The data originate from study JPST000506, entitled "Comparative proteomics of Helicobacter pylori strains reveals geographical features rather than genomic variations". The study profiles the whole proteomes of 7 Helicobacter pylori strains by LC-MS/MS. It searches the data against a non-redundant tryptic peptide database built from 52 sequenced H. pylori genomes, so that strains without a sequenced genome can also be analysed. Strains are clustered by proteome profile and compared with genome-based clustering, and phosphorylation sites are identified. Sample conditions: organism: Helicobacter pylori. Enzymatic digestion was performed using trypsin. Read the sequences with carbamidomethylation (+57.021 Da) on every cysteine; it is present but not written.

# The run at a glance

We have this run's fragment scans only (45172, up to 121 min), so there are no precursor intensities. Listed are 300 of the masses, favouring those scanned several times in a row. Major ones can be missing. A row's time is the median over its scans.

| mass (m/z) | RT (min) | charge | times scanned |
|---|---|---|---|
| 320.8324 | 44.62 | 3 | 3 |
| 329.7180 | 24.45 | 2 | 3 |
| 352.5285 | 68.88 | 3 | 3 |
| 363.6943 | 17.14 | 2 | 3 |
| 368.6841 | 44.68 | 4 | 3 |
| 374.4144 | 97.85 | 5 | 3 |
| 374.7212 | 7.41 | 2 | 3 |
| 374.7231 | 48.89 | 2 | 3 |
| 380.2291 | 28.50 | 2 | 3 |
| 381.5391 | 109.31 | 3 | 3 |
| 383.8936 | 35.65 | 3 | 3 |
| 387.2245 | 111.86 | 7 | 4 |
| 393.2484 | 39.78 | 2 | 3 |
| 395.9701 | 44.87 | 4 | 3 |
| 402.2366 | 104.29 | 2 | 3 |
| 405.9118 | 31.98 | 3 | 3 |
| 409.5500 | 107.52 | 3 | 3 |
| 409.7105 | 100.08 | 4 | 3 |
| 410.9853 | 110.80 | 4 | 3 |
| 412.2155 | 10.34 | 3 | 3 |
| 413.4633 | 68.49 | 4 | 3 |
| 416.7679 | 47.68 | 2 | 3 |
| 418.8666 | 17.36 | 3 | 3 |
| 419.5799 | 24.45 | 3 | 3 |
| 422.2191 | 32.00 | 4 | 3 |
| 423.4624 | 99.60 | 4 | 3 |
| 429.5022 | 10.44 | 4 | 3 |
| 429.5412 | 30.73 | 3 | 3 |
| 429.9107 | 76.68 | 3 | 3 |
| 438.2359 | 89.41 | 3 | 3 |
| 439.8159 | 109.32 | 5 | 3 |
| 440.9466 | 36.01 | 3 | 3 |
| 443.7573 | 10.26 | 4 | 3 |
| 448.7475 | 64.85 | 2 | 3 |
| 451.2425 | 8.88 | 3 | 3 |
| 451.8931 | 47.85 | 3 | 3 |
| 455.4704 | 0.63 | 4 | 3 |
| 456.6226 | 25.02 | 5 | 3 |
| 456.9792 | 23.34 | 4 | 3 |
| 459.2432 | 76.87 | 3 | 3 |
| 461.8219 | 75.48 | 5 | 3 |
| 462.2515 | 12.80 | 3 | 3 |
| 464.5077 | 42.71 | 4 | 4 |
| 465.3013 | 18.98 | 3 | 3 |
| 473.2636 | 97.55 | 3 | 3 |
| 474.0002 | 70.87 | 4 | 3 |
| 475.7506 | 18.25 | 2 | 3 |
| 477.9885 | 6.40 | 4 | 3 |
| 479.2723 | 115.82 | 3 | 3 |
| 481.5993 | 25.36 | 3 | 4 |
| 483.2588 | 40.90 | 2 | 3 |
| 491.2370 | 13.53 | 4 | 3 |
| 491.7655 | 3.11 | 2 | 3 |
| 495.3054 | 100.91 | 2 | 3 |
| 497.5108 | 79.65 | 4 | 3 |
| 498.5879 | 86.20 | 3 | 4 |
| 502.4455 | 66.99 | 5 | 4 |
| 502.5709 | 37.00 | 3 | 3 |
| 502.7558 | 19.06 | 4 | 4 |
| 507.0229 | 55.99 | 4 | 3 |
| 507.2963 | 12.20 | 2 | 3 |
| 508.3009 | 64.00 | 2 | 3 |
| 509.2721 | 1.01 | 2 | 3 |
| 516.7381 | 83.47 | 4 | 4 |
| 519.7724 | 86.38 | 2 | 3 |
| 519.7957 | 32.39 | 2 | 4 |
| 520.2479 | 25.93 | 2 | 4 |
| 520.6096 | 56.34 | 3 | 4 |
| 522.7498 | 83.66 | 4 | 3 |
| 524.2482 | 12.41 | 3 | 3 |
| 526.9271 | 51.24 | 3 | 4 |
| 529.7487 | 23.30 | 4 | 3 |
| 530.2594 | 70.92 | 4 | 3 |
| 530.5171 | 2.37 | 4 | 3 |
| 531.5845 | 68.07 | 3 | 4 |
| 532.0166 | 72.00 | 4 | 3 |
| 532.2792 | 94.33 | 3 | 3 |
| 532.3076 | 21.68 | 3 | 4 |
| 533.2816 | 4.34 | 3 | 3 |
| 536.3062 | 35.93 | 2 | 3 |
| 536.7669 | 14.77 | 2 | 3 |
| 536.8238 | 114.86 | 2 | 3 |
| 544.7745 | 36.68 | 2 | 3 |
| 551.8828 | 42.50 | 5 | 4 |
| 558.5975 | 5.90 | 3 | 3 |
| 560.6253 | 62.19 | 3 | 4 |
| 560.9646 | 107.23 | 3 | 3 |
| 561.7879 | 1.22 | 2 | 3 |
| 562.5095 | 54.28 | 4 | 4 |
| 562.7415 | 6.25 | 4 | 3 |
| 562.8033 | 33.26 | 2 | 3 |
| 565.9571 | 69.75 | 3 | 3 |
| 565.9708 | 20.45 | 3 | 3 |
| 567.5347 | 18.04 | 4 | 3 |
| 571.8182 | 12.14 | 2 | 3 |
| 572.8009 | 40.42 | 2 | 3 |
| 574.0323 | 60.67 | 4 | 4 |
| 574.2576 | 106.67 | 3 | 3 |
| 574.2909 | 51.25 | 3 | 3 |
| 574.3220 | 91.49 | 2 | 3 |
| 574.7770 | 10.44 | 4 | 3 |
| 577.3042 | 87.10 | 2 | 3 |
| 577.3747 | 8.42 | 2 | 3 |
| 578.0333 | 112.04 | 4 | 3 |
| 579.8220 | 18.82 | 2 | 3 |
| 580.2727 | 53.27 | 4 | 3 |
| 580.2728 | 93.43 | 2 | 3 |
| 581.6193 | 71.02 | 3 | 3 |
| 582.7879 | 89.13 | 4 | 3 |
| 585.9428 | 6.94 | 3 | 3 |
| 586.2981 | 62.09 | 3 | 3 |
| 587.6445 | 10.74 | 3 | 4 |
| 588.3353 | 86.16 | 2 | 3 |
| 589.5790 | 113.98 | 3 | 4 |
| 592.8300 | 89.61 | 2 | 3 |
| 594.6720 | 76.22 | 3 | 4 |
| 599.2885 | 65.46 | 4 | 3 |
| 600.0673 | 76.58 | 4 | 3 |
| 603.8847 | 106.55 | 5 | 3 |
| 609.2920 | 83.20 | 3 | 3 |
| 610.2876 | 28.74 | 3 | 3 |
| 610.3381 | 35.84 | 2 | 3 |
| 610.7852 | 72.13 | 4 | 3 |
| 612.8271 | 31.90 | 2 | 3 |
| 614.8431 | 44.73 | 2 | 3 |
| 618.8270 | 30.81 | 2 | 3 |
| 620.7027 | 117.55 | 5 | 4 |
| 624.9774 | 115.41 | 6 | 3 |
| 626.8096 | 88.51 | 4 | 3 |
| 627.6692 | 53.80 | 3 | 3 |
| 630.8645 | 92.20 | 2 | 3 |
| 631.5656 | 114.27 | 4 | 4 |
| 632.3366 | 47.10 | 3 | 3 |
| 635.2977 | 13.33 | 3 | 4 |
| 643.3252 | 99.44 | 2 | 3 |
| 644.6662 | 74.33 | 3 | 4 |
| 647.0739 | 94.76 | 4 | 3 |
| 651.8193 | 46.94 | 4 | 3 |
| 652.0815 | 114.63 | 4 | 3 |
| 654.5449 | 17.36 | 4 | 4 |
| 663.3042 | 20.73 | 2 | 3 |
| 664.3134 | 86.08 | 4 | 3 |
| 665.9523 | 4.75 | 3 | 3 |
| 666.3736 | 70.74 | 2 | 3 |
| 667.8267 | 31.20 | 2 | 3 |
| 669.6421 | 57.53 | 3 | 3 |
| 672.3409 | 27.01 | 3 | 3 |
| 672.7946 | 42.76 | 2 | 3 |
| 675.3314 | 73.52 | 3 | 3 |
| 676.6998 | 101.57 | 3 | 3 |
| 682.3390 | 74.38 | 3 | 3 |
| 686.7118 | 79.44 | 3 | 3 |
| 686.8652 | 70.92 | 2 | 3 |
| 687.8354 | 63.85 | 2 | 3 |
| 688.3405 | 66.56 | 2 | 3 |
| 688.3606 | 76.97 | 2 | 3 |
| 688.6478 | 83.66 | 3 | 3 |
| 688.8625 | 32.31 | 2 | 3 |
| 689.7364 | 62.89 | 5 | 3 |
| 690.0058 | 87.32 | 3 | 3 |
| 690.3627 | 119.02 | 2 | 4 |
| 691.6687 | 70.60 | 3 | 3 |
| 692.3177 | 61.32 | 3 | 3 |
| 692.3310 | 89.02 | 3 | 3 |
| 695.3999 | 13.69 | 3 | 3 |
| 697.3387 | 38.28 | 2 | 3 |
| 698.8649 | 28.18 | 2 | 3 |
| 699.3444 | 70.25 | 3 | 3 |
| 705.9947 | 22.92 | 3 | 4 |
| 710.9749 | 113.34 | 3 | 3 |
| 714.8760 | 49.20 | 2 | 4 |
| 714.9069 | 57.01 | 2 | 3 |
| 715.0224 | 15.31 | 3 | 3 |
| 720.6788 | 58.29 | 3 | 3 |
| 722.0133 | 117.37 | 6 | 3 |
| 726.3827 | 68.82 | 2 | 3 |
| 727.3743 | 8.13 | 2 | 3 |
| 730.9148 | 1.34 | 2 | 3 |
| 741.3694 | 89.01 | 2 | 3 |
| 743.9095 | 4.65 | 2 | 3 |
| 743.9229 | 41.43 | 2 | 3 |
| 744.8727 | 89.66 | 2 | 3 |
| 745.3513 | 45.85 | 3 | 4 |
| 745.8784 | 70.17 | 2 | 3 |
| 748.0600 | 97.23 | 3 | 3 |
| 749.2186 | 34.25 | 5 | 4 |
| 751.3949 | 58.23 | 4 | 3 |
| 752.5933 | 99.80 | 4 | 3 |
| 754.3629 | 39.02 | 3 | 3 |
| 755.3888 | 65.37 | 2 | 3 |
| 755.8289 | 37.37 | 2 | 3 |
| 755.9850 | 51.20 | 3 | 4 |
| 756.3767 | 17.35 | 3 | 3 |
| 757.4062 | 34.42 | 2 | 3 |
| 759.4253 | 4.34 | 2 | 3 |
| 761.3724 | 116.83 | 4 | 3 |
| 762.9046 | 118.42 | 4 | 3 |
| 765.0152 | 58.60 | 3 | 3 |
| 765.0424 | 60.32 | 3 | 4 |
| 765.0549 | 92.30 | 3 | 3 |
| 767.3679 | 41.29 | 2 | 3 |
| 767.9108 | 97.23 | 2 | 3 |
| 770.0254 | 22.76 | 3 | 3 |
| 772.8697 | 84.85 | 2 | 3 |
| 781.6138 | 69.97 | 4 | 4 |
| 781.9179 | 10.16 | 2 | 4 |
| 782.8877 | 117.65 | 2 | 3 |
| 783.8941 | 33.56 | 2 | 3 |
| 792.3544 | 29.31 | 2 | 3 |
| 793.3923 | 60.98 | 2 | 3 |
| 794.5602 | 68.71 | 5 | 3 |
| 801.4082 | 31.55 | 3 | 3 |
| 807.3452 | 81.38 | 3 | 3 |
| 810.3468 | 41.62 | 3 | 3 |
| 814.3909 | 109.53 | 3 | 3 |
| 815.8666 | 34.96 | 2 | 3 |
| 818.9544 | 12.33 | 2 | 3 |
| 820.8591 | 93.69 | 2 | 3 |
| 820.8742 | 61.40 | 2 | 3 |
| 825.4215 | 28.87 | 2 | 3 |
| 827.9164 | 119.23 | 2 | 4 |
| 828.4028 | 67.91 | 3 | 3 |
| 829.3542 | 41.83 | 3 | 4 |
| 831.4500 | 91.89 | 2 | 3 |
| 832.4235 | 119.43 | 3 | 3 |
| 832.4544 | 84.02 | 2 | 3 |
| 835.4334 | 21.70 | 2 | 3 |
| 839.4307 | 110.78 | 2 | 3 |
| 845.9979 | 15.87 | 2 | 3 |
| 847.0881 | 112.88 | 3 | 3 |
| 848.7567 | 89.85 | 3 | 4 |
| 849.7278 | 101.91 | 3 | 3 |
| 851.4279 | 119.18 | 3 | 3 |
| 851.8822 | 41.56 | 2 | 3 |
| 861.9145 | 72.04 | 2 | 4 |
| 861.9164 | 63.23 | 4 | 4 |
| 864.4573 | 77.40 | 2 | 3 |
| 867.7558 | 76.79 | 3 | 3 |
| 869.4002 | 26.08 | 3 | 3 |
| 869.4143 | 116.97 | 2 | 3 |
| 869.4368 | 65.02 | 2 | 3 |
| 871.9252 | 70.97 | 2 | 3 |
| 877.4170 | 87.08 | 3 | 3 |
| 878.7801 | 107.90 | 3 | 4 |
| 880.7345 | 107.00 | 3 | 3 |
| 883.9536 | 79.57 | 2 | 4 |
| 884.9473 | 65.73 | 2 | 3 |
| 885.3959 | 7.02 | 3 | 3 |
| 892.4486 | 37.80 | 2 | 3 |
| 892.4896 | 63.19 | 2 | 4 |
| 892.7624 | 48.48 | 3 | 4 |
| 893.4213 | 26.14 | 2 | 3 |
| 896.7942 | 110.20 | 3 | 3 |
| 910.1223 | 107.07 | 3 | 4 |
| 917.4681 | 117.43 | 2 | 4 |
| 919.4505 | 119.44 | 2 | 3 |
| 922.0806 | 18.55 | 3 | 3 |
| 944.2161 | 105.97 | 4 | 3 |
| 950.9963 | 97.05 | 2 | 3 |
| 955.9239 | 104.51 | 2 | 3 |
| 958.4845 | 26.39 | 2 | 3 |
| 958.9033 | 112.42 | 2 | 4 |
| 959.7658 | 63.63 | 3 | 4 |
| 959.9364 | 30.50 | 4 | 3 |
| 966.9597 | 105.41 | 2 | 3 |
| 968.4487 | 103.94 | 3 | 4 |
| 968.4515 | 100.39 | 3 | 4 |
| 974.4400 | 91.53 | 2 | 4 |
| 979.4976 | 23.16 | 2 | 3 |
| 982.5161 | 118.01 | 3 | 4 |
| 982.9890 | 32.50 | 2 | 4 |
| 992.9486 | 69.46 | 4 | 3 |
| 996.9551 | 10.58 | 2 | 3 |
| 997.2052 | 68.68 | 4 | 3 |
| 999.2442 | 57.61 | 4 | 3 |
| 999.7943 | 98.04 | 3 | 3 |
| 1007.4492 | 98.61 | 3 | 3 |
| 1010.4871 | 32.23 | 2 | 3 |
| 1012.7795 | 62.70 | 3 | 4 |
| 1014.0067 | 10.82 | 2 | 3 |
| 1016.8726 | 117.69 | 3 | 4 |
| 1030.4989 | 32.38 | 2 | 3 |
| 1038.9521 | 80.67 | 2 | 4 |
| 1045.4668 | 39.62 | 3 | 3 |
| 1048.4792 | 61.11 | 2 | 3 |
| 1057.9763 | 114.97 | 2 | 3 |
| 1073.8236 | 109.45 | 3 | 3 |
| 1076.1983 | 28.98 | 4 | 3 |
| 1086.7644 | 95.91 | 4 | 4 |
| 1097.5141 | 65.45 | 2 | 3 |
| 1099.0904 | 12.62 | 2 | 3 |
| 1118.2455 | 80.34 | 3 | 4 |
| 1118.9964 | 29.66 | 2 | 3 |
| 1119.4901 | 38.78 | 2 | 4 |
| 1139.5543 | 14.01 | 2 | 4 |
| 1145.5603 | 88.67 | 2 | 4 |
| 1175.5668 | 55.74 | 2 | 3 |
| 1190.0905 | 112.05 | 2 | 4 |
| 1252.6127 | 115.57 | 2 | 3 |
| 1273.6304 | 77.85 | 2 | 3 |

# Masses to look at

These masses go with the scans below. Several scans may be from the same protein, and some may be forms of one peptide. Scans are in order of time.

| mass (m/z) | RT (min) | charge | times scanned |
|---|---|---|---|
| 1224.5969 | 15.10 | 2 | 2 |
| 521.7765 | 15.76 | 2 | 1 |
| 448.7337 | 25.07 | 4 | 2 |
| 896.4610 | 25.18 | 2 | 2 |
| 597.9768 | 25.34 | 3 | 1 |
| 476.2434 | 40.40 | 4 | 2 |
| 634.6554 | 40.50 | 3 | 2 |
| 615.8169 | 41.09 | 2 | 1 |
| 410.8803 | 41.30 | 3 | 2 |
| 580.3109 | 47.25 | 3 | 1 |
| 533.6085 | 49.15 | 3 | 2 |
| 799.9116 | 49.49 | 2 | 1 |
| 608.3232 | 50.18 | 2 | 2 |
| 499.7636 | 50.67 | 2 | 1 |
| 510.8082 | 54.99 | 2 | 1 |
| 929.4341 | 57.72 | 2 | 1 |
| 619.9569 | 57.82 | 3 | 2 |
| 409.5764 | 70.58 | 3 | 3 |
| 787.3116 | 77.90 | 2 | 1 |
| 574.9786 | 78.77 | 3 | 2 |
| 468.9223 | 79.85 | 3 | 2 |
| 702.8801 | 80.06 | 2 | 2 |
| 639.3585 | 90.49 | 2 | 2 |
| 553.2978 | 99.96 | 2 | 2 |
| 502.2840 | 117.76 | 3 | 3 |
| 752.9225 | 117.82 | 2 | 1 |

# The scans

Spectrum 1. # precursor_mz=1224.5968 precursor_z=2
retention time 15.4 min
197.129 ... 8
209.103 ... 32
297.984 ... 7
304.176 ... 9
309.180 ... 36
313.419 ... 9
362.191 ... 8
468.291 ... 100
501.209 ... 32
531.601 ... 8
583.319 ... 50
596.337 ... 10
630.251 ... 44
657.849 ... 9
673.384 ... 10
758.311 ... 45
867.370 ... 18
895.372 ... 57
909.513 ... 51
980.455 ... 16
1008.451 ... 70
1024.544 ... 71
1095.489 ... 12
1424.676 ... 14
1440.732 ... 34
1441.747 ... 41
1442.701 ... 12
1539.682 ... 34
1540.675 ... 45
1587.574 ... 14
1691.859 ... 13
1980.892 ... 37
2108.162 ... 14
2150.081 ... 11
Fragment matches: -
Candidates: none found

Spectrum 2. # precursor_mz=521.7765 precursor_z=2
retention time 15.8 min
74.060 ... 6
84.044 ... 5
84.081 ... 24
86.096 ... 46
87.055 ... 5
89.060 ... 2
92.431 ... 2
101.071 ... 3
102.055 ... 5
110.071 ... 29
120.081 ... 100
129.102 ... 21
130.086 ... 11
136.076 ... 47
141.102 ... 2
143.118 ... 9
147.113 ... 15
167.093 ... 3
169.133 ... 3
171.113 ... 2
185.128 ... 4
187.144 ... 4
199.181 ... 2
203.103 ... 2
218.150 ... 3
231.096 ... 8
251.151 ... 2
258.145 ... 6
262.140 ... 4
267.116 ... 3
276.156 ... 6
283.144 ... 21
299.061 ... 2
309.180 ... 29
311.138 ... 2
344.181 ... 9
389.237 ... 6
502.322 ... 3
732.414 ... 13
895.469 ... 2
Fragment matches: y1 147.11, y2 276.16, y3 389.24, y4 502.32, y6 732.41, y7 895.47, b2 311.14, y1-H2O 129.10, y1-NH3 130.09, y2-H2O 258.15, a2 283.14, internal TE-CO 203.10, internal TE 231.10, internal TEI 344.18, imm T 74.06, imm E-H2O 84.04, imm K-NH3 84.08, imm L/I 86.10, imm E 102.06, imm F 120.08, imm Y 136.08
Candidates:
#1 FYTEIIEK	50%
#2 FYTEILEK	50%
The I/L forms fit the peaks equally well.

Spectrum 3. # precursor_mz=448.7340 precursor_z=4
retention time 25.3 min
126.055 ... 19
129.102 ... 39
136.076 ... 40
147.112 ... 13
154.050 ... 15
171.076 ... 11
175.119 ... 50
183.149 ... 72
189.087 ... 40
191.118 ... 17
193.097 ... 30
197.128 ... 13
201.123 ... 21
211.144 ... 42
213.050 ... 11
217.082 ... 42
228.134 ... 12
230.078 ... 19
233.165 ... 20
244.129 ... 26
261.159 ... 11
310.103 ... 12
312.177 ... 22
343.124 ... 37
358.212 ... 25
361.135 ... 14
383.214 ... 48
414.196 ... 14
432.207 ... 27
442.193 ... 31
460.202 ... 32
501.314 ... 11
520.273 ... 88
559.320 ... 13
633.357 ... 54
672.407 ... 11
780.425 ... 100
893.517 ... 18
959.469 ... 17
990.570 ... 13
Fragment matches: y1 175.12, y2 312.18, y3 383.21, y4 520.27, y5 633.36, y6 780.43, y7 893.52, y8 990.57, b2 217.08, b4 361.14, b5 460.20, b4-H2O 343.12, b5-H2O 442.19, a2 189.09, a5 432.21, internal PI-CO 183.15, internal PI 211.14, internal IN 228.13, internal ND 230.08, internal IF-CO 233.17, internal SGV 244.13, internal IF 261.16, internal PIF 358.21
Candidates:
#1 SESGVINDPIFIHAHR	99%

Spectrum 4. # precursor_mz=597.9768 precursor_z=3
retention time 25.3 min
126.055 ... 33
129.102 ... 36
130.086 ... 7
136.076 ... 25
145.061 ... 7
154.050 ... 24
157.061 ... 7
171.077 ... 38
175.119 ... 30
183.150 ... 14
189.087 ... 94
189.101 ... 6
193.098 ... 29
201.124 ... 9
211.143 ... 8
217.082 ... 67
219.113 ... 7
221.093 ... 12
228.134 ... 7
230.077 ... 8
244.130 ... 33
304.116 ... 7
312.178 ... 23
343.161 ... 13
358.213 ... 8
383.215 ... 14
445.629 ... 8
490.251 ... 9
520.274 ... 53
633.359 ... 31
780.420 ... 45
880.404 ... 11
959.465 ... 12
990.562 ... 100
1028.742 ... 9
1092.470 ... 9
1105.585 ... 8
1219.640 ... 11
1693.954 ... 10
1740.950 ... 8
The same neutral mass as scan 3, in a different charge state and at about the same time. Recurring here: that scan's b2, y1, y2, y3, y4, y5, y6 and y8.
Fragment matches: y1 175.12, y2 312.18, y3 383.22, y4 520.27, y5 633.36, y6 780.42, y8 990.56, y9 1105.59, y10 1219.64, b2 217.08, b3 304.12, a2 189.09, internal SG 145.06, internal PI-CO 183.15, internal PI 211.14, internal IN 228.13, internal ND 230.08, internal SGV 244.13, internal IND 343.16, internal PIF 358.21
Candidates:
#1 SESGVINDPIFIHAHR	99%

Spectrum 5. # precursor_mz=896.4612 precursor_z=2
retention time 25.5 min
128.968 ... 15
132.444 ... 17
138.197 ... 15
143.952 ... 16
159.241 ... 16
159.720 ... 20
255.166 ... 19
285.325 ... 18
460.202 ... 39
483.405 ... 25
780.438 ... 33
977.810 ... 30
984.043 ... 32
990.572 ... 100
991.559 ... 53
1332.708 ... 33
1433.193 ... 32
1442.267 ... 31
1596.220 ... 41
The same neutral mass as scan 3, in a different charge state and at about the same time. Recurring here: scan 3's b5, y6 and y8.
Fragment matches: y6 780.44, y8 990.57, y11 1332.71, b5 460.20
Candidates:
#1 SESGVINDPIFIHAHR	60%

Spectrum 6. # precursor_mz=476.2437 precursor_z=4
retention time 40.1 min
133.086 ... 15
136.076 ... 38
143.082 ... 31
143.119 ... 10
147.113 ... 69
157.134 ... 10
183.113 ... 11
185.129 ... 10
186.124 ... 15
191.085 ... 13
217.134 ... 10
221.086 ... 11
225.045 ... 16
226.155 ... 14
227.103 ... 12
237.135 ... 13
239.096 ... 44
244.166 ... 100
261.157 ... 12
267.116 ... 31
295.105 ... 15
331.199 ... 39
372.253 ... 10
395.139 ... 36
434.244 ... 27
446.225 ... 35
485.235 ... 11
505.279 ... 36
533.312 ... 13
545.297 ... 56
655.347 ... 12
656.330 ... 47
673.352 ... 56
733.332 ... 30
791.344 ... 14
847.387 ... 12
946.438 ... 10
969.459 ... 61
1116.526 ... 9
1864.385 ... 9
Fragment matches: y1 147.11, y2 244.17, y3 331.20, y4 446.23, y5 545.30, y6 673.35, b2 237.14, b8 969.46, b8++ 485.24, b9 1116.53, y2-H2O 226.16, y6-H2O 655.35, y6-NH3 656.33
Candidates:
#1 VHRQEGFDFIQVDSPK	99%

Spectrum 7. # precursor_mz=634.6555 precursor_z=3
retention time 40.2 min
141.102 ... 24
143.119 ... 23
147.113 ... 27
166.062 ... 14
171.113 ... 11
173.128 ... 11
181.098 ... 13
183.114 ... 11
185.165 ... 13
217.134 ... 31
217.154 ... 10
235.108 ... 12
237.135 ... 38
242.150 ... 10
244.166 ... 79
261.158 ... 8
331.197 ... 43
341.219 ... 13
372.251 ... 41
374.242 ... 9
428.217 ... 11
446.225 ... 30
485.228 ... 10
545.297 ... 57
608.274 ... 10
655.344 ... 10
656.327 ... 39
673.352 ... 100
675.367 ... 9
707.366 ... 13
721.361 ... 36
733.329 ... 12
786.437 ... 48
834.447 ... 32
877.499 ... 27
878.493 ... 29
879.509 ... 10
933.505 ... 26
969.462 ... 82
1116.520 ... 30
Same neutral mass as scan 6, in a different charge state and at about the same time. The peaks in common include scan 6's b8++, b9, y1, y2, y3, y4, y5 and y6.
Fragment matches: y1 147.11, y2 244.17, y3 331.20, y4 446.23, y5 545.30, y6 673.35, y7 786.44, y8 933.51, b2 237.14, b6 707.37, b8 969.46, b8++ 485.23, b9 1116.52, y4-H2O 428.22, y6-H2O 655.34, y6-NH3 656.33, internal IQ 242.15, internal IQV 341.22
Candidates:
#1 VHRQEGFDFIQVDSPK	99%

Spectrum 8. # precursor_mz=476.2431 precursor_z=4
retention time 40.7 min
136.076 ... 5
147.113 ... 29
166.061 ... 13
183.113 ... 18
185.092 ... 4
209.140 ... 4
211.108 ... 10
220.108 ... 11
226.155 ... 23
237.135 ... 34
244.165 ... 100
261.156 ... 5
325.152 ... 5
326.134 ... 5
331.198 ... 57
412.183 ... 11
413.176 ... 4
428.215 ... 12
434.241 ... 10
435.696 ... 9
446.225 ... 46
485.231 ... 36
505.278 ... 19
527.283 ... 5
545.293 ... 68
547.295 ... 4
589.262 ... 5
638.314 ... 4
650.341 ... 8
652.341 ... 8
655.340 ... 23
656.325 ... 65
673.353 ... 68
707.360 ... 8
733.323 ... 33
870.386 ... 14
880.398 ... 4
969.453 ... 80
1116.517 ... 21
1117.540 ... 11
Same neutral mass as scan 7, at another charge and at about the same time. Recurring here: scan 7's b8++, b9, y1, y2, y3, y4, y5 and y6.
Fragment matches: y1 147.11, y2 244.17, y3 331.20, y4 446.23, y5 545.29, y6 673.35, b2 237.14, b5 650.34, b6 707.36, b8 969.45, b8++ 485.23, b9 1116.52, y2-H2O 226.16, y4-H2O 428.22, y5-H2O 527.28, y6-H2O 655.34, y6-NH3 656.33, a2 209.14, internal SP 185.09
Candidates:
#1 VHRQEGFDFIQVDSPK	99%

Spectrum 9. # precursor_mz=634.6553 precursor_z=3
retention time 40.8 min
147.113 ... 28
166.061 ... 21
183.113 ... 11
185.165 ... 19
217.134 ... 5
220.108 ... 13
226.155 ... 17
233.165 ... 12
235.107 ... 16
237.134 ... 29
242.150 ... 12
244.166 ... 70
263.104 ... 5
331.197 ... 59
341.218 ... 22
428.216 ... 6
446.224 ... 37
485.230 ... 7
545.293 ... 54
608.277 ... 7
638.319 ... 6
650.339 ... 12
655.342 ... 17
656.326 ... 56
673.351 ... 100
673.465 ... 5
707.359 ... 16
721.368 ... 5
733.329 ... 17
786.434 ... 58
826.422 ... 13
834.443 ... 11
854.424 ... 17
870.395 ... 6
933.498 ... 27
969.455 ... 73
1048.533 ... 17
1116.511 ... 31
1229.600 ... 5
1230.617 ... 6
Same precursor as scan 7. Shared peaks include that scan's y1, y2, y3, y4, y5, y6, y7 and y8.
Fragment matches: y1 147.11, y2 244.17, y3 331.20, y4 446.22, y5 545.29, y6 673.35, y7 786.43, y8 933.50, y9 1048.53, b2 237.13, b5 650.34, b6 707.36, b7 854.42, b8 969.46, b8++ 485.23, b9 1116.51, b10 1229.60, y2-H2O 226.16, y4-H2O 428.22, y6-H2O 655.34, y6-NH3 656.33, internal FD-CO 235.11, internal IQ 242.15, internal FD 263.10, internal IQV 341.22
Candidates:
#1 VHRQEGFDFIQVDSPK	99%

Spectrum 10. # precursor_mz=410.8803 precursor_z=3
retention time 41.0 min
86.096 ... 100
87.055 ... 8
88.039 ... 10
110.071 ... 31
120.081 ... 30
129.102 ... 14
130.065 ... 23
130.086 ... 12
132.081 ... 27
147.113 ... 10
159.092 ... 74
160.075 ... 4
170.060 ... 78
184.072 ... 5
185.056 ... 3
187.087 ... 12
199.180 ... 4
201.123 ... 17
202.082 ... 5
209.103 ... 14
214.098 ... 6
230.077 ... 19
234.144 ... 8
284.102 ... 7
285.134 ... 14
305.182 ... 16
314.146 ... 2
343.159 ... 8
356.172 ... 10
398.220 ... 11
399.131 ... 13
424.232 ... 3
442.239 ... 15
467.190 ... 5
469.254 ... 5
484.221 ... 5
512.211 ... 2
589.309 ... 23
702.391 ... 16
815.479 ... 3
Fragment matches: y1 147.11, y2 234.14, y3 305.18, y4 442.24, y5 589.31, y6 702.39, y7 815.48, y1-H2O 129.10, y1-NH3 130.09, y4-H2O 424.23, b2-NH3 284.10, b3-NH3 399.13, b4-NH3 512.21, internal ND-CO 202.08, internal HA 209.10, internal ND 230.08, internal FH 285.13, internal NDI 343.16, internal FHA 356.17, internal IFH 398.22, internal IFHA 469.25, imm L/I 86.10, imm N 87.06, imm D 88.04, imm H 110.07, imm F 120.08, imm W 159.09
Candidates:
#1 WNDIIFHASK	99%

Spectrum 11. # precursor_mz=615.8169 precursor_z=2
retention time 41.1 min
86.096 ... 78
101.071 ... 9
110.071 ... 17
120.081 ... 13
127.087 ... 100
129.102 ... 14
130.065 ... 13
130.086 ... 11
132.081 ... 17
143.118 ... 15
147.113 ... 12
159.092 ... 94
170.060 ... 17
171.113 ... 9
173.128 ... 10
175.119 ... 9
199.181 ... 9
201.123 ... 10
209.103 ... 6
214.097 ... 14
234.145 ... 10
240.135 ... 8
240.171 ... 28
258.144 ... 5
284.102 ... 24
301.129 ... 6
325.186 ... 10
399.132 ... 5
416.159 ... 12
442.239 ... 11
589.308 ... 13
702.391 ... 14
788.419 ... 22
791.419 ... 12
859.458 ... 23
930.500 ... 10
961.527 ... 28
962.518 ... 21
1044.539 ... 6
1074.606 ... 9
Same neutral mass as scan 10, in a different charge state and at about the same time. Recurring here: that scan's y1, y2, y4, y5 and y6.
Fragment matches: y1 147.11, y2 234.15, y4 442.24, y5 589.31, y6 702.39, y8 930.50, y9 1044.54, b2 301.13, b3 416.16, y1-H2O 129.10, y1-NH3 130.09, b2-NH3 284.10, b3-NH3 399.13, internal HA 209.10, imm L/I 86.10, imm H 110.07, imm F 120.08, imm W 159.09
Candidates:
#1 WNDIIFHASK	99%

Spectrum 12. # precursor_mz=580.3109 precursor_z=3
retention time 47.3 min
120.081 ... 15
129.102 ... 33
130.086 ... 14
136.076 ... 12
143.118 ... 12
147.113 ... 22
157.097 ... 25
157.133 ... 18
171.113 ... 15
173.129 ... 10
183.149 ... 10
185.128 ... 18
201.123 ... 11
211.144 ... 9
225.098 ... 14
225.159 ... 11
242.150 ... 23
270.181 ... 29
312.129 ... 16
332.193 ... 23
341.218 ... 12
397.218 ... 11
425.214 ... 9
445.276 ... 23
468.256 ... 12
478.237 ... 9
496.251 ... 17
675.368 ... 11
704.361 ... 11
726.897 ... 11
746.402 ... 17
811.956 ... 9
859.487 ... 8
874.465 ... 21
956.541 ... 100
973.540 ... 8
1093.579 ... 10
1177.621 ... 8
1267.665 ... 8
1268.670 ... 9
Fragment matches: y6 704.36, y8 874.47, y9 973.54, y10-NH3 1093.58
Candidates:
#1 M(+15.99)PLVTAHVGISLEEAR	60%

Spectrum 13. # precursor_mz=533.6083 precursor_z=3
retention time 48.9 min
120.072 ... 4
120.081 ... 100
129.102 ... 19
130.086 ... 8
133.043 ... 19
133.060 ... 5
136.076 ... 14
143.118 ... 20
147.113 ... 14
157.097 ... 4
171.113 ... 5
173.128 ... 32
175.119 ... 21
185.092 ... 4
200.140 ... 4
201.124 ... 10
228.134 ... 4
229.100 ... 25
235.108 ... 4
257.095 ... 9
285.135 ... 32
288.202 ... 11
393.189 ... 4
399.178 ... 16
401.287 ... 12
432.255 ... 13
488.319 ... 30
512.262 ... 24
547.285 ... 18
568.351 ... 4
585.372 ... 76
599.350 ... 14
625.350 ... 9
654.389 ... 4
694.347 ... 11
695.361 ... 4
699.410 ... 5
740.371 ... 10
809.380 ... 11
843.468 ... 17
Fragment matches: y1 175.12, y2 288.20, y3 401.29, y4 488.32, y5 585.37, y6 699.41, b2 285.14, b3 399.18, b4 512.26, b5 625.35, b6 740.37, y5-NH3 568.35, internal PS-CO 157.10, internal SI-CO 173.13, internal PS 185.09, internal NL-CO 200.14, internal SI 201.12, internal NL 228.13, imm F 120.08, imm C(cam) 133.04
Candidates:
#1 FHNLIDCNPSIIR	50%
#2 FHNIIDCNPSIIR	50%
The I/L forms fit the peaks equally well.

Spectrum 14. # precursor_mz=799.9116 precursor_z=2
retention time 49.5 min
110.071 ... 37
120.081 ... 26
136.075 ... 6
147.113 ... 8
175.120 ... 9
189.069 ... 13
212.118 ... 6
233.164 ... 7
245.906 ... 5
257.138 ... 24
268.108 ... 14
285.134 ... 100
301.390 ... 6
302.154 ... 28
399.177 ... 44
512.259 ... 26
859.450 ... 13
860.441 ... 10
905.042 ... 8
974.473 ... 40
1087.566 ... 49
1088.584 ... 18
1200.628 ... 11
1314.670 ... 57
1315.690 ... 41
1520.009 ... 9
Fragment matches: y1 175.12, y7 859.45, y8 974.47, y9 1087.57, y10 1200.63, y11 1314.67, b2 285.13, b3 399.18, b4 512.26, a2 257.14, imm H 110.07, imm F 120.08
Candidates:
#1 FHNLIDCNPSIIR	50%
#2 FHNIIDCNPSIIR	50%
The I/L forms fit the peaks equally well.

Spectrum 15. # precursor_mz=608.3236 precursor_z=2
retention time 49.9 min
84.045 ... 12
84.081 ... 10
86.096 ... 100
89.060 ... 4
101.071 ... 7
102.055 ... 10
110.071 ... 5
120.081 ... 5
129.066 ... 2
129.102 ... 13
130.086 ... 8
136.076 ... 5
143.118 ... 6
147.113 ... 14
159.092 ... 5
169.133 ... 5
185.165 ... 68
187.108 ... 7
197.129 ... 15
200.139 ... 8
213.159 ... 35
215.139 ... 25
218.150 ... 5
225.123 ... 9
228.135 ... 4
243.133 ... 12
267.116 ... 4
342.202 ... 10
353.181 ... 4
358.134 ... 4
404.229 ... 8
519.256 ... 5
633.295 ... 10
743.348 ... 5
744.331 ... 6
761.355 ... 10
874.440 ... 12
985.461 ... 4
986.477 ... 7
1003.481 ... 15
Fragment matches: y1 147.11, y2 218.15, y3 404.23, y4 519.26, y5 633.30, y6 761.36, y7 874.44, y8 1003.48, b2 213.16, b3 342.20, y1-H2O 129.10, y1-NH3 130.09, y2-H2O 200.14, y6-H2O 743.35, y6-NH3 744.33, a2 185.17, internal LE-CO 215.14, internal LE-H2O 225.12, internal LE 243.13, internal QND 358.13, imm E-H2O 84.05, imm K-NH3 84.08, imm L/I 86.10, imm Q 101.07, imm E 102.06, imm W 159.09
Candidates:
#1 VLEIQNDWAK	99%

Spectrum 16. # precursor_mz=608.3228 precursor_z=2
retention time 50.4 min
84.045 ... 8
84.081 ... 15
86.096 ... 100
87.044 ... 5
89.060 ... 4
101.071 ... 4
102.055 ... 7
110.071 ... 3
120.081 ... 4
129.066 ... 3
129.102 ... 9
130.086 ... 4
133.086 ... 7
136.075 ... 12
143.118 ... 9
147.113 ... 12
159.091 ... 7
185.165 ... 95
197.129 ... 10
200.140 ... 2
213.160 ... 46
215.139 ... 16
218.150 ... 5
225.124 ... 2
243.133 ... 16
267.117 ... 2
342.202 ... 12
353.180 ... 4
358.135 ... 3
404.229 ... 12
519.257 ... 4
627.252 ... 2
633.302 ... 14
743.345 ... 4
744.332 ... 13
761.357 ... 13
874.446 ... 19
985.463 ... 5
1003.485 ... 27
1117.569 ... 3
Same precursor as scan 15. Recurring here: that scan's y1, y2, y3, y4, y5, y6, y7 and y8.
Fragment matches: y1 147.11, y2 218.15, y3 404.23, y4 519.26, y5 633.30, y6 761.36, y7 874.45, y8 1003.49, b2 213.16, b3 342.20, y1-H2O 129.10, y1-NH3 130.09, y2-H2O 200.14, y6-H2O 743.35, y6-NH3 744.33, a2 185.17, internal LE-CO 215.14, internal LE-H2O 225.12, internal LE 243.13, internal QND 358.14, imm E-H2O 84.05, imm K-NH3 84.08, imm L/I 86.10, imm Q 101.07, imm E 102.06, imm W 159.09
Candidates:
#1 VLEIQNDWAK	99%

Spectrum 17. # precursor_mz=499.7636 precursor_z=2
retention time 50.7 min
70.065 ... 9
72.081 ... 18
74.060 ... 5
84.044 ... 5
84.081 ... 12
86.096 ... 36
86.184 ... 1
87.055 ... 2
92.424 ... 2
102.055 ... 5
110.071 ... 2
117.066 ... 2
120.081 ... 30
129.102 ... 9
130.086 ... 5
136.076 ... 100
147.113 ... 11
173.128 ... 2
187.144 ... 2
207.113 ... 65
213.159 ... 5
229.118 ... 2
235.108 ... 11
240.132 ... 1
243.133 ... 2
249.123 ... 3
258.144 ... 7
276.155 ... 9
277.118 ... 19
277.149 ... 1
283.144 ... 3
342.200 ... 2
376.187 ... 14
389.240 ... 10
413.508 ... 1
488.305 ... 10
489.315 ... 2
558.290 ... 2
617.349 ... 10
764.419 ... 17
Fragment matches: y1 147.11, y2 276.16, y3 389.24, y4 488.31, y5 617.35, y6 764.42, b2 235.11, y1-H2O 129.10, y1-NH3 130.09, y2-H2O 258.14, a2 207.11, internal VL 213.16, internal EV 229.12, internal LE 243.13, internal FE-CO 249.12, internal FE 277.12, internal EVL 342.20, internal FEV 376.19, imm V 72.08, imm E-H2O 84.04, imm K-NH3 84.08, imm L/I 86.10, imm E 102.06, imm F 120.08, imm Y 136.08
Candidates:
#1 AYFEVLEK	99%

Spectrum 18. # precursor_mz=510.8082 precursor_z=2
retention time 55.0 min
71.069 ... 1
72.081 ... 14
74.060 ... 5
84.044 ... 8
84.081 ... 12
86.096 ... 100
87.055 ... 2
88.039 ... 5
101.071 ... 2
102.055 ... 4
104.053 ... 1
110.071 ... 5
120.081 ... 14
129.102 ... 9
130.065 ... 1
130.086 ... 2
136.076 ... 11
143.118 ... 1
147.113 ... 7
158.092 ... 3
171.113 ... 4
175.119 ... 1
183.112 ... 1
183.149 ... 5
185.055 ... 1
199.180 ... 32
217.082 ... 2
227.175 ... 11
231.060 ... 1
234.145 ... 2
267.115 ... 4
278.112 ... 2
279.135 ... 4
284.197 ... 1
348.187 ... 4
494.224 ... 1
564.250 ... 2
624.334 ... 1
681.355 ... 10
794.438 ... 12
Fragment matches: y1 147.11, y2 234.15, y3 348.19, y5 624.33, y6 681.36, y7 794.44, b2 227.18, y1-H2O 129.10, y1-NH3 130.09, y4-NH3 494.22, a2 199.18, internal IG-CO 143.12, internal IG 171.11, internal YN 278.11, internal IIG 284.20, imm K-NH3 84.08, imm L/I 86.10, imm N 87.06, imm Y 136.08
Candidates:
#1 LIIGLYNSK	70%
#2 IIIGLYNSK	30%
The I/L forms fit the peaks equally well.

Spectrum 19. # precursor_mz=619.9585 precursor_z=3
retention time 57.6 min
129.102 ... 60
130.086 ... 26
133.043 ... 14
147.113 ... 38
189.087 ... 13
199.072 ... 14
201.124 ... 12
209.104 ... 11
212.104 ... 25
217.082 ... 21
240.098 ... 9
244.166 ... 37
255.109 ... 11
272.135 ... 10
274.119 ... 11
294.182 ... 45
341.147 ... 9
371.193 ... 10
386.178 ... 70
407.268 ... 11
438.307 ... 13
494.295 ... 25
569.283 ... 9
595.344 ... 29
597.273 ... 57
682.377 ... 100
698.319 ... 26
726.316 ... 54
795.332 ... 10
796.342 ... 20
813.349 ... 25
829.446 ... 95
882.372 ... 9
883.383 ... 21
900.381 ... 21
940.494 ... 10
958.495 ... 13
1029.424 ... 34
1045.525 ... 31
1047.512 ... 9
Fragment matches: y1 147.11, y2 294.18, y3 407.27, y4 494.30, y5 595.34, y6 682.38, y7 829.45, y8 958.50, y9 1045.53, b2 272.14, b3 386.18, b5 597.27, b6 726.32, b7 813.35, b8 900.38, b9 1029.42, y1-H2O 129.10, y1-NH3 130.09, b2-NH3 255.11, b7-H2O 795.33, b8-H2O 882.37, a5 569.28, a6 698.32, internal ST 189.09, internal ES-H2O 199.07, internal SL 201.12, internal NP 212.10, internal ES 217.08, internal PNE 341.15
Candidates:
#1 DRNPNESSEFSTSLFK	99%

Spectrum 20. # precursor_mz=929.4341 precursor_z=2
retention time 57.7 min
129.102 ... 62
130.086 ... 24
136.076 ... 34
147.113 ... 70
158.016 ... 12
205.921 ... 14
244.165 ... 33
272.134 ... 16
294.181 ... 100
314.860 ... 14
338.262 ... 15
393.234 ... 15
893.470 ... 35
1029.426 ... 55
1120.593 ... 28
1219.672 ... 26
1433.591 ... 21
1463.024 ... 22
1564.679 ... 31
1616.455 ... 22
The same neutral mass as scan 19, at another charge and at about the same time. Shared peaks include that scan's b2, b9, y1 and y2.
Fragment matches: y1 147.11, y2 294.18, b2 272.13, b9 1029.43, b14 1564.68, y1-H2O 129.10, y1-NH3 130.09, b13-H2O 1433.59
Candidates:
#1 DRNPNESSEFSTSLFK	90%

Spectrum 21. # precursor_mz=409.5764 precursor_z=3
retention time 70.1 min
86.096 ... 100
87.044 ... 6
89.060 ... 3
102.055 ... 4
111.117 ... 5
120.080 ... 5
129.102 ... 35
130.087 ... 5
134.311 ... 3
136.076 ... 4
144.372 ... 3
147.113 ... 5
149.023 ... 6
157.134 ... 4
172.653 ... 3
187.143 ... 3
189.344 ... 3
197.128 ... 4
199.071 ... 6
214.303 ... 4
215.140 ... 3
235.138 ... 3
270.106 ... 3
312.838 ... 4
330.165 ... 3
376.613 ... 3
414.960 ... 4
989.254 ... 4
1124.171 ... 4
Fragment matches: -
Candidates: no confident match

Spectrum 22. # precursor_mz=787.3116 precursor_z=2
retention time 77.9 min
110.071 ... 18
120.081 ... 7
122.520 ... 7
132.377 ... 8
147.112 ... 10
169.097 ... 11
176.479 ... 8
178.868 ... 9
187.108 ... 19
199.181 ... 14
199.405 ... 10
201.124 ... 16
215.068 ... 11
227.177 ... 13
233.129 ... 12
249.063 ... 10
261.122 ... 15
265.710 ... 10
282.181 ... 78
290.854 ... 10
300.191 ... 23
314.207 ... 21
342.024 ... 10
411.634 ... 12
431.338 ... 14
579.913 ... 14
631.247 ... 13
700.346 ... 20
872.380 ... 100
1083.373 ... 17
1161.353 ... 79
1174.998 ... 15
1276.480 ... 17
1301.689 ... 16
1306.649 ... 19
Fragment matches: -
Candidates: unidentified

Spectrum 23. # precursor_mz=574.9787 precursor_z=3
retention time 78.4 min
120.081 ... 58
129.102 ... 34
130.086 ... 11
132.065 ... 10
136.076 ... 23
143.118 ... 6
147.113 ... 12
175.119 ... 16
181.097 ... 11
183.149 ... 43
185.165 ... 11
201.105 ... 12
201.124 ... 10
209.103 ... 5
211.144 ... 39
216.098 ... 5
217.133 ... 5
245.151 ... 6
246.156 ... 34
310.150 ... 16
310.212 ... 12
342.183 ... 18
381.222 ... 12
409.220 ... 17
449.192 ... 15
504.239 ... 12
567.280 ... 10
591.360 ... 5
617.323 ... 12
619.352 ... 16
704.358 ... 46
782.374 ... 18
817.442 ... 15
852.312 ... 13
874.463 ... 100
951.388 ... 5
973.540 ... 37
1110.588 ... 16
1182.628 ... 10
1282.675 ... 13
Fragment matches: y1 175.12, y2 246.16, y4 504.24, y5 617.32, y6 704.36, y7 817.44, y7++ 409.22, y8 874.46, y9 973.54, y10 1110.59, y12 1282.68, b3 342.18, a2 201.11, internal PL-CO 183.15, internal VT 201.12, internal AH 209.10, internal PL 211.14, internal TAH 310.15, internal PLV 310.21, internal PLVTAH 619.35
Candidates:
#1 MPLVTAHVGISLEEAR	99%

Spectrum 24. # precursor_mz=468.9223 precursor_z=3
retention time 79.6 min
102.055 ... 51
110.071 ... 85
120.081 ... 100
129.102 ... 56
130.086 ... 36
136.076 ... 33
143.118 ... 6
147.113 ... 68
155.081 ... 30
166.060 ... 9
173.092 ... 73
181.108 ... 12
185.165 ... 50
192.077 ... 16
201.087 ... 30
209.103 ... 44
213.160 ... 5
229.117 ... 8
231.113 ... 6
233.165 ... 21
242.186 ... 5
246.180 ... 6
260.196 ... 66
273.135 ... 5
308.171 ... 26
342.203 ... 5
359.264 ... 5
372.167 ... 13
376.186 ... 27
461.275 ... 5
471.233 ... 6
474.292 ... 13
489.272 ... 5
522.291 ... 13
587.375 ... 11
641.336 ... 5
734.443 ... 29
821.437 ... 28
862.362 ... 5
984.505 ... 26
Fragment matches: y1 147.11, y2 260.20, y4 522.29, y7 821.44, y8 984.51, b2 213.16, b6 641.34, y1-H2O 129.10, y1-NH3 130.09, y2-H2O 242.19, a2 185.17, internal AH-CO 181.11, internal AH 209.10, internal DL 229.12, internal VAH 308.17, internal AHY 372.17, internal FDL 376.19, internal VAHY 471.23, imm E 102.06, imm H 110.07, imm F 120.08, imm Y 136.08
Candidates:
#1 IVAHYGLEFDLK	99%
Another precursor seems to contribute: AEFIDLVK (2+), giving b2 201.09, y2 246.18, y3 359.26, y4 474.29, y5 587.38, y6 734.44

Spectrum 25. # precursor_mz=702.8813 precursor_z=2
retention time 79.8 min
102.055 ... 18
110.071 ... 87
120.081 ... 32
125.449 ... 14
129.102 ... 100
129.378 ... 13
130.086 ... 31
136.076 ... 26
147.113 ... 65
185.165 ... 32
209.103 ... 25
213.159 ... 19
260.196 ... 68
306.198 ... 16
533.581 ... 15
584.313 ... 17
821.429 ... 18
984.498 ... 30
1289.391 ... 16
Same neutral mass as scan 24, at another charge and at about the same time. Shared peaks include scan 24's b2, y1, y2, y7 and y8.
Fragment matches: y1 147.11, y2 260.20, y7 821.43, y8 984.50, b2 213.16, b5 584.31, y1-H2O 129.10, y1-NH3 130.09, a2 185.17, internal AH 209.10, imm E 102.06, imm H 110.07, imm F 120.08, imm Y 136.08
Candidates:
#1 IVAHYGLEFDLK	90%

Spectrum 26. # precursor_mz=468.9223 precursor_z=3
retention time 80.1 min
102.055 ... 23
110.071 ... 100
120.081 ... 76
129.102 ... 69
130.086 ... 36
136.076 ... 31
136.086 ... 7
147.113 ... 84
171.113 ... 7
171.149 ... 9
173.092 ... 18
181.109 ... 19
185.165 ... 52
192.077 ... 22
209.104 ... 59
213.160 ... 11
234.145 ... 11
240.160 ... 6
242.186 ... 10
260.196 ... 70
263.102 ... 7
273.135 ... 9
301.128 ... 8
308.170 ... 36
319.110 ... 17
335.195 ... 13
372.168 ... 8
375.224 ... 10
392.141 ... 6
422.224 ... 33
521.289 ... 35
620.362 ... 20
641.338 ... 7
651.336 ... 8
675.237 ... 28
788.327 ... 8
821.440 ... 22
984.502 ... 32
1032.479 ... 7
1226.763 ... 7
Same precursor as scan 24. Shared peaks include scan 24's b2, b6, y1, y2, y7 and y8.
Fragment matches: y1 147.11, y2 260.20, y3 375.22, y5 651.34, y7 821.44, y8 984.50, b2 213.16, b6 641.34, y1-H2O 129.10, y1-NH3 130.09, y2-H2O 242.19, a2 185.17, internal VA 171.11, internal AH-CO 181.11, internal AH 209.10, internal FD 263.10, internal HY-CO 273.14, internal HY 301.13, internal VAH 308.17, internal AHY 372.17, imm E 102.06, imm H 110.07, imm F 120.08, imm Y 136.08
Candidates:
#1 IVAHYGLEFDLK	99%

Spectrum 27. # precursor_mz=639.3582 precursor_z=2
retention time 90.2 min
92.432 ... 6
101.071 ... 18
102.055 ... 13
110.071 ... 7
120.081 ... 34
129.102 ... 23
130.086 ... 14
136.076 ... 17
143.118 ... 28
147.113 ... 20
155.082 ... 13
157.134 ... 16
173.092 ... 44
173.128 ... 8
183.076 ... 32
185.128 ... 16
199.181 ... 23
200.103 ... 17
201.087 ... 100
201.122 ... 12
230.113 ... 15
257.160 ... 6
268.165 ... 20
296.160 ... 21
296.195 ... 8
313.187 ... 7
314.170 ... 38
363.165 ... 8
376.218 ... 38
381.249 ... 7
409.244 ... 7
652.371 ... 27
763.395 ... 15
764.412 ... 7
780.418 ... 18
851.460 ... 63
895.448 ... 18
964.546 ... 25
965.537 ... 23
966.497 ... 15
Fragment matches: y1 147.11, y3 376.22, y5 652.37, y6 780.42, y7 851.46, y8 964.55, b2 201.09, b3 314.17, y1-H2O 129.10, y1-NH3 130.09, y2-H2O 257.16, y6-NH3 763.40, b2-H2O 183.08, b3-H2O 296.16, b4-H2O 409.24, a1 102.06, a2 173.09, internal AI-CO 157.13, internal AI 185.13, internal AQ 200.10, internal TQ 230.11, internal IAQ 313.19, internal AQY 363.17, imm Q 101.07, imm Y 136.08
Candidates:
#1 EAIIAQYLTQK	99%

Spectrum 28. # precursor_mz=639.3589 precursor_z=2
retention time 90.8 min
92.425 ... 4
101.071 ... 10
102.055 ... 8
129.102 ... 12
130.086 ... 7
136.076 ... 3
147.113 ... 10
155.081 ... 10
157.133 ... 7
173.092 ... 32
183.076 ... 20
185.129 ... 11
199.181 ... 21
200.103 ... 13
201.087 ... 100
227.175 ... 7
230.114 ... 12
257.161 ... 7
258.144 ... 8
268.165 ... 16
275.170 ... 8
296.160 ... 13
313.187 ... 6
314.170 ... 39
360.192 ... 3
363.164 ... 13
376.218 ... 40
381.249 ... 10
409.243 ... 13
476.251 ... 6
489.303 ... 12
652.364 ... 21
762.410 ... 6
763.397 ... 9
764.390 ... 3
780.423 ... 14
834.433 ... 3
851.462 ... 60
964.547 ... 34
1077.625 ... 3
Same precursor as scan 27. Shared peaks include scan 27's b2, b3, y1, y3, y5, y6, y7 and y8.
Fragment matches: y1 147.11, y2 275.17, y3 376.22, y4 489.30, y5 652.36, y6 780.42, y7 851.46, y8 964.55, y9 1077.63, b2 201.09, b3 314.17, y1-H2O 129.10, y1-NH3 130.09, y2-H2O 257.16, y2-NH3 258.14, y6-H2O 762.41, y6-NH3 763.40, y7-NH3 834.43, b2-H2O 183.08, b3-H2O 296.16, b4-H2O 409.24, a1 102.06, a2 173.09, internal AI-CO 157.13, internal AI 185.13, internal II-CO 199.18, internal AQ 200.10, internal II 227.18, internal TQ 230.11, internal IAQ 313.19, internal AQY 363.16, internal IAQY 476.25, imm Q 101.07, imm Y 136.08
Candidates:
#1 EAIIAQYLTQK	99%

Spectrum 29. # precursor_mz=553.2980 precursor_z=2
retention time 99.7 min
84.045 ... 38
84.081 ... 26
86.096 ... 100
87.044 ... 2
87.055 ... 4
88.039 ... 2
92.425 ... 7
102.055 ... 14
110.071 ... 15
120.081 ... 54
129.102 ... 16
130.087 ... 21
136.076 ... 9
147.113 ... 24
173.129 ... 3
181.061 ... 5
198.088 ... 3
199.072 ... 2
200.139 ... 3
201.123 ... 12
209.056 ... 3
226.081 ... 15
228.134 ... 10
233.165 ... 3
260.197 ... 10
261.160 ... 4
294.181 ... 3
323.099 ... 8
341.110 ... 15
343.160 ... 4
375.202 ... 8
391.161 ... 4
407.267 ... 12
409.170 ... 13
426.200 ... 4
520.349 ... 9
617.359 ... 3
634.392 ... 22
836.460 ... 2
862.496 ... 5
Fragment matches: y1 147.11, y2 260.20, y3 407.27, y4 520.35, y5 634.39, y7 862.50, y1-H2O 129.10, y1-NH3 130.09, y5-NH3 617.36, b2-H2O 226.08, b3-H2O 341.11, a1 102.06, internal IN-CO 200.14, internal IN 228.13, internal LF-CO 233.17, internal LF 261.16, internal NDI 343.16, internal NLF 375.20, imm E-H2O 84.05, imm K-NH3 84.08, imm L/I 86.10, imm N 87.06, imm D 88.04, imm F 120.08
Candidates:
#1 ENDINLFLK	99%

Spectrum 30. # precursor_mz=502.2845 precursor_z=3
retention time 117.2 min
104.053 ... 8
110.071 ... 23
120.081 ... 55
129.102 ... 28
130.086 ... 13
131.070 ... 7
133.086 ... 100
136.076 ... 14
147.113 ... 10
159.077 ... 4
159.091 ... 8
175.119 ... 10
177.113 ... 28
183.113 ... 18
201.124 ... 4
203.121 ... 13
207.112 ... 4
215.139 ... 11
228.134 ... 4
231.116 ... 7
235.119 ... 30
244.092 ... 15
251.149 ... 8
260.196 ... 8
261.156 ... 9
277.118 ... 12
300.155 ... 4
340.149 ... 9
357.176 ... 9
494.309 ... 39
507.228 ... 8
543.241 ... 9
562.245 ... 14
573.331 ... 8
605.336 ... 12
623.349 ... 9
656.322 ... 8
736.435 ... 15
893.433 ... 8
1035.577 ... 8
Fragment matches: y1 147.11, y2 260.20, y4 494.31, y5 623.35, y6 736.44, y9 1035.58, b2 228.13, b3 357.18, b6 656.32, y1-H2O 129.10, y1-NH3 130.09, y5-H2O 605.34, b3-NH3 340.15, internal IDA 300.16, imm H 110.07
Candidates:
#1 INEIDALIEPHLK	99%

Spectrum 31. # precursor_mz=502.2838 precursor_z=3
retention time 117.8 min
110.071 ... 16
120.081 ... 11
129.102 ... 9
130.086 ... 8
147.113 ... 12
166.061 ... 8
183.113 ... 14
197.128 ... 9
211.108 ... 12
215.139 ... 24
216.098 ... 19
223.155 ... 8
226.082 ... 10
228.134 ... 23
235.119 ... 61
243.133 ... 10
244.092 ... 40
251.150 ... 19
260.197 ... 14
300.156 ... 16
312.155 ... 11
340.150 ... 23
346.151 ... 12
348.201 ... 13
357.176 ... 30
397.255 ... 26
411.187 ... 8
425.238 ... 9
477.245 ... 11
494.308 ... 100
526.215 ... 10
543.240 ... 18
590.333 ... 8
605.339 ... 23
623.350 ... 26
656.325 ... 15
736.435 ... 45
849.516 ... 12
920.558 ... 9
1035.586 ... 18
Same precursor as scan 30. Shared peaks include that scan's b3, b6, y1, y2, y4, y5, y6 and y9.
Fragment matches: y1 147.11, y2 260.20, y3 397.26, y4 494.31, y5 623.35, y6 736.44, y7 849.52, y8 920.56, y9 1035.59, b2 228.13, b3 357.18, b6 656.33, y1-H2O 129.10, y1-NH3 130.09, y5-H2O 605.34, b2-NH3 211.11, b3-NH3 340.15, internal EI-CO 215.14, internal NE-CO 216.10, internal HL-CO 223.16, internal NE-H2O 226.08, internal PH 235.12, internal EI 243.13, internal NE 244.09, internal HL 251.15, internal IDA 300.16, internal PHL 348.20, internal IEPH 477.25, imm H 110.07
Candidates:
#1 INEIDALIEPHLK	99%

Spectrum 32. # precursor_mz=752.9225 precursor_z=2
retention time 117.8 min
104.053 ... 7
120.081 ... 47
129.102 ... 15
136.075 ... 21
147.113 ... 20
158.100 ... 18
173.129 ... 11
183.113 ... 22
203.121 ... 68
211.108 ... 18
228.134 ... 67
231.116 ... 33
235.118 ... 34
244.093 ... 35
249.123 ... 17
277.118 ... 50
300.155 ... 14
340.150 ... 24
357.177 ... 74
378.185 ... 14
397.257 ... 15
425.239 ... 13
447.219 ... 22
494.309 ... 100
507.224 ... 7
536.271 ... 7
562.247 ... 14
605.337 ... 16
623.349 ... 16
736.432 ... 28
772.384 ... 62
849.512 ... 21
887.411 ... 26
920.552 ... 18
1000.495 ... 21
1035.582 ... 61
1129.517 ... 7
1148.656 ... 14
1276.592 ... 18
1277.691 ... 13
Same neutral mass as scan 31, in a different charge state and at about the same time. Shared peaks include scan 31's y1, y3, y4, y5, y6, y7, y8 and y9.
Fragment matches: y1 147.11, y3 397.26, y4 494.31, y5 623.35, y6 736.43, y7 849.51, y8 920.55, y9 1035.58, y10 1148.66, y11 1277.69, b2 228.13, b3 357.18, y1-H2O 129.10, y5-H2O 605.34, b2-NH3 211.11, b3-NH3 340.15, internal PH 235.12, internal NE 244.09, internal IDA 300.16
Candidates:
#1 INEIDALIEPHLK	99%
Another precursor seems to contribute: MVFEIDPIDGENK (2+), giving b2 231.12, b3 378.19, y4 447.22, b4 507.22, y5 562.25, y7 772.38, y8 887.41, y9 1000.50

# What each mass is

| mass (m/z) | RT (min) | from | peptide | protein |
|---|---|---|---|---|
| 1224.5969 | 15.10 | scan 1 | unknown | - |
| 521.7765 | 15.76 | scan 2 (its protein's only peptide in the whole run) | FYTEIIEK (I or L uncertain) | DNA polymerase III subunit delta (A0AAE7P5U6) (rests on one peptide) |
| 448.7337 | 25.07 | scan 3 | SESGVINDPIFIHAHR | guaB |
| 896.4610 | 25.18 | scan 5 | SESGVINDPIFIHAHR (uncertain) | guaB, if the peptide is right |
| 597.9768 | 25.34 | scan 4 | SESGVINDPIFIHAHR | guaB |
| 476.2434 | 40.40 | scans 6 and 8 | VHRQEGFDFIQVDSPK | glyS |
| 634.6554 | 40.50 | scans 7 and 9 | VHRQEGFDFIQVDSPK | glyS |
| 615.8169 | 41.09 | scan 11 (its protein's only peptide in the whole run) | WNDIIFHASK | DUF2018 family protein (A0A1Q9JB95) (rests on one peptide) |
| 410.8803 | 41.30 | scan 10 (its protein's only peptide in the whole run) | WNDIIFHASK | DUF2018 family protein (A0A1Q9JB95) (rests on one peptide) |
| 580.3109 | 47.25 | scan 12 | M(+15.99)PLVTAHVGISLEEAR (uncertain) | a variant or close relative of guaB, if the peptide is right |
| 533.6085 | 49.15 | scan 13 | FHNLIDCNPSIIR (I or L uncertain) | glyS |
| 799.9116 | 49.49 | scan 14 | FHNLIDCNPSIIR (I or L uncertain) | glyS |
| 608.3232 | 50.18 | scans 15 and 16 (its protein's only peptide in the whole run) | VLEIQNDWAK | SH3 domain-containing protein (A0A7K1P005) (rests on one peptide) |
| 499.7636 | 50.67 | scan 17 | AYFEVLEK | glyS |
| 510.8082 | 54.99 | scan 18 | LIIGLYNSK (I or L uncertain) | DNA polymerase III subunit delta (A0AAE7ATU1) |
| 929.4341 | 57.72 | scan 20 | DRNPNESSEFSTSLFK | a variant or close relative of glyS |
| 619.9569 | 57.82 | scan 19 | DRNPNESSEFSTSLFK | a variant or close relative of glyS |
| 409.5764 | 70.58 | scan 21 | unknown | - |
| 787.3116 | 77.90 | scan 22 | unknown | - |
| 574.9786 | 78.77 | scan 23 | MPLVTAHVGISLEEAR | a variant or close relative of guaB |
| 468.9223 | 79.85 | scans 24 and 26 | IVAHYGLEFDLK | a variant or close relative of glyS |
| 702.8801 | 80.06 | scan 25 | IVAHYGLEFDLK | a variant or close relative of glyS |
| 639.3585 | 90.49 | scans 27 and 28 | EAIIAQYLTQK | a variant or close relative of glyS |
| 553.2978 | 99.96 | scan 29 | ENDINLFLK | DNA polymerase III subunit delta (A0AAE7ATU1) |
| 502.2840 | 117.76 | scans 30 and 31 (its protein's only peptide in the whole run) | INEIDALIEPHLK | nusB (rests on one peptide) |
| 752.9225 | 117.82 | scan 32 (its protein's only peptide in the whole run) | INEIDALIEPHLK | nusB (rests on one peptide) |

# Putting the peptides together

- Scans 3, 4 and 23: 2 peptides of Inosine-5'-monophosphate dehydrogenase (guaB, P56088) or of its close relatives. Scans 5 and 12 may belong here too.
- Scans 6, 7, 8, 9, 13, 14, 17, 19, 20, 24, 25, 26, 27 and 28: 6 peptides of Glycine--tRNA ligase beta subunit (glyS, P56454) or of its close relatives.
- Scans 18 and 29: 2 peptides of DNA polymerase III subunit delta (HK440_06910, A0AAE7ATU1). These scans cover residues 91-99 and 109-117 of its 340 residues.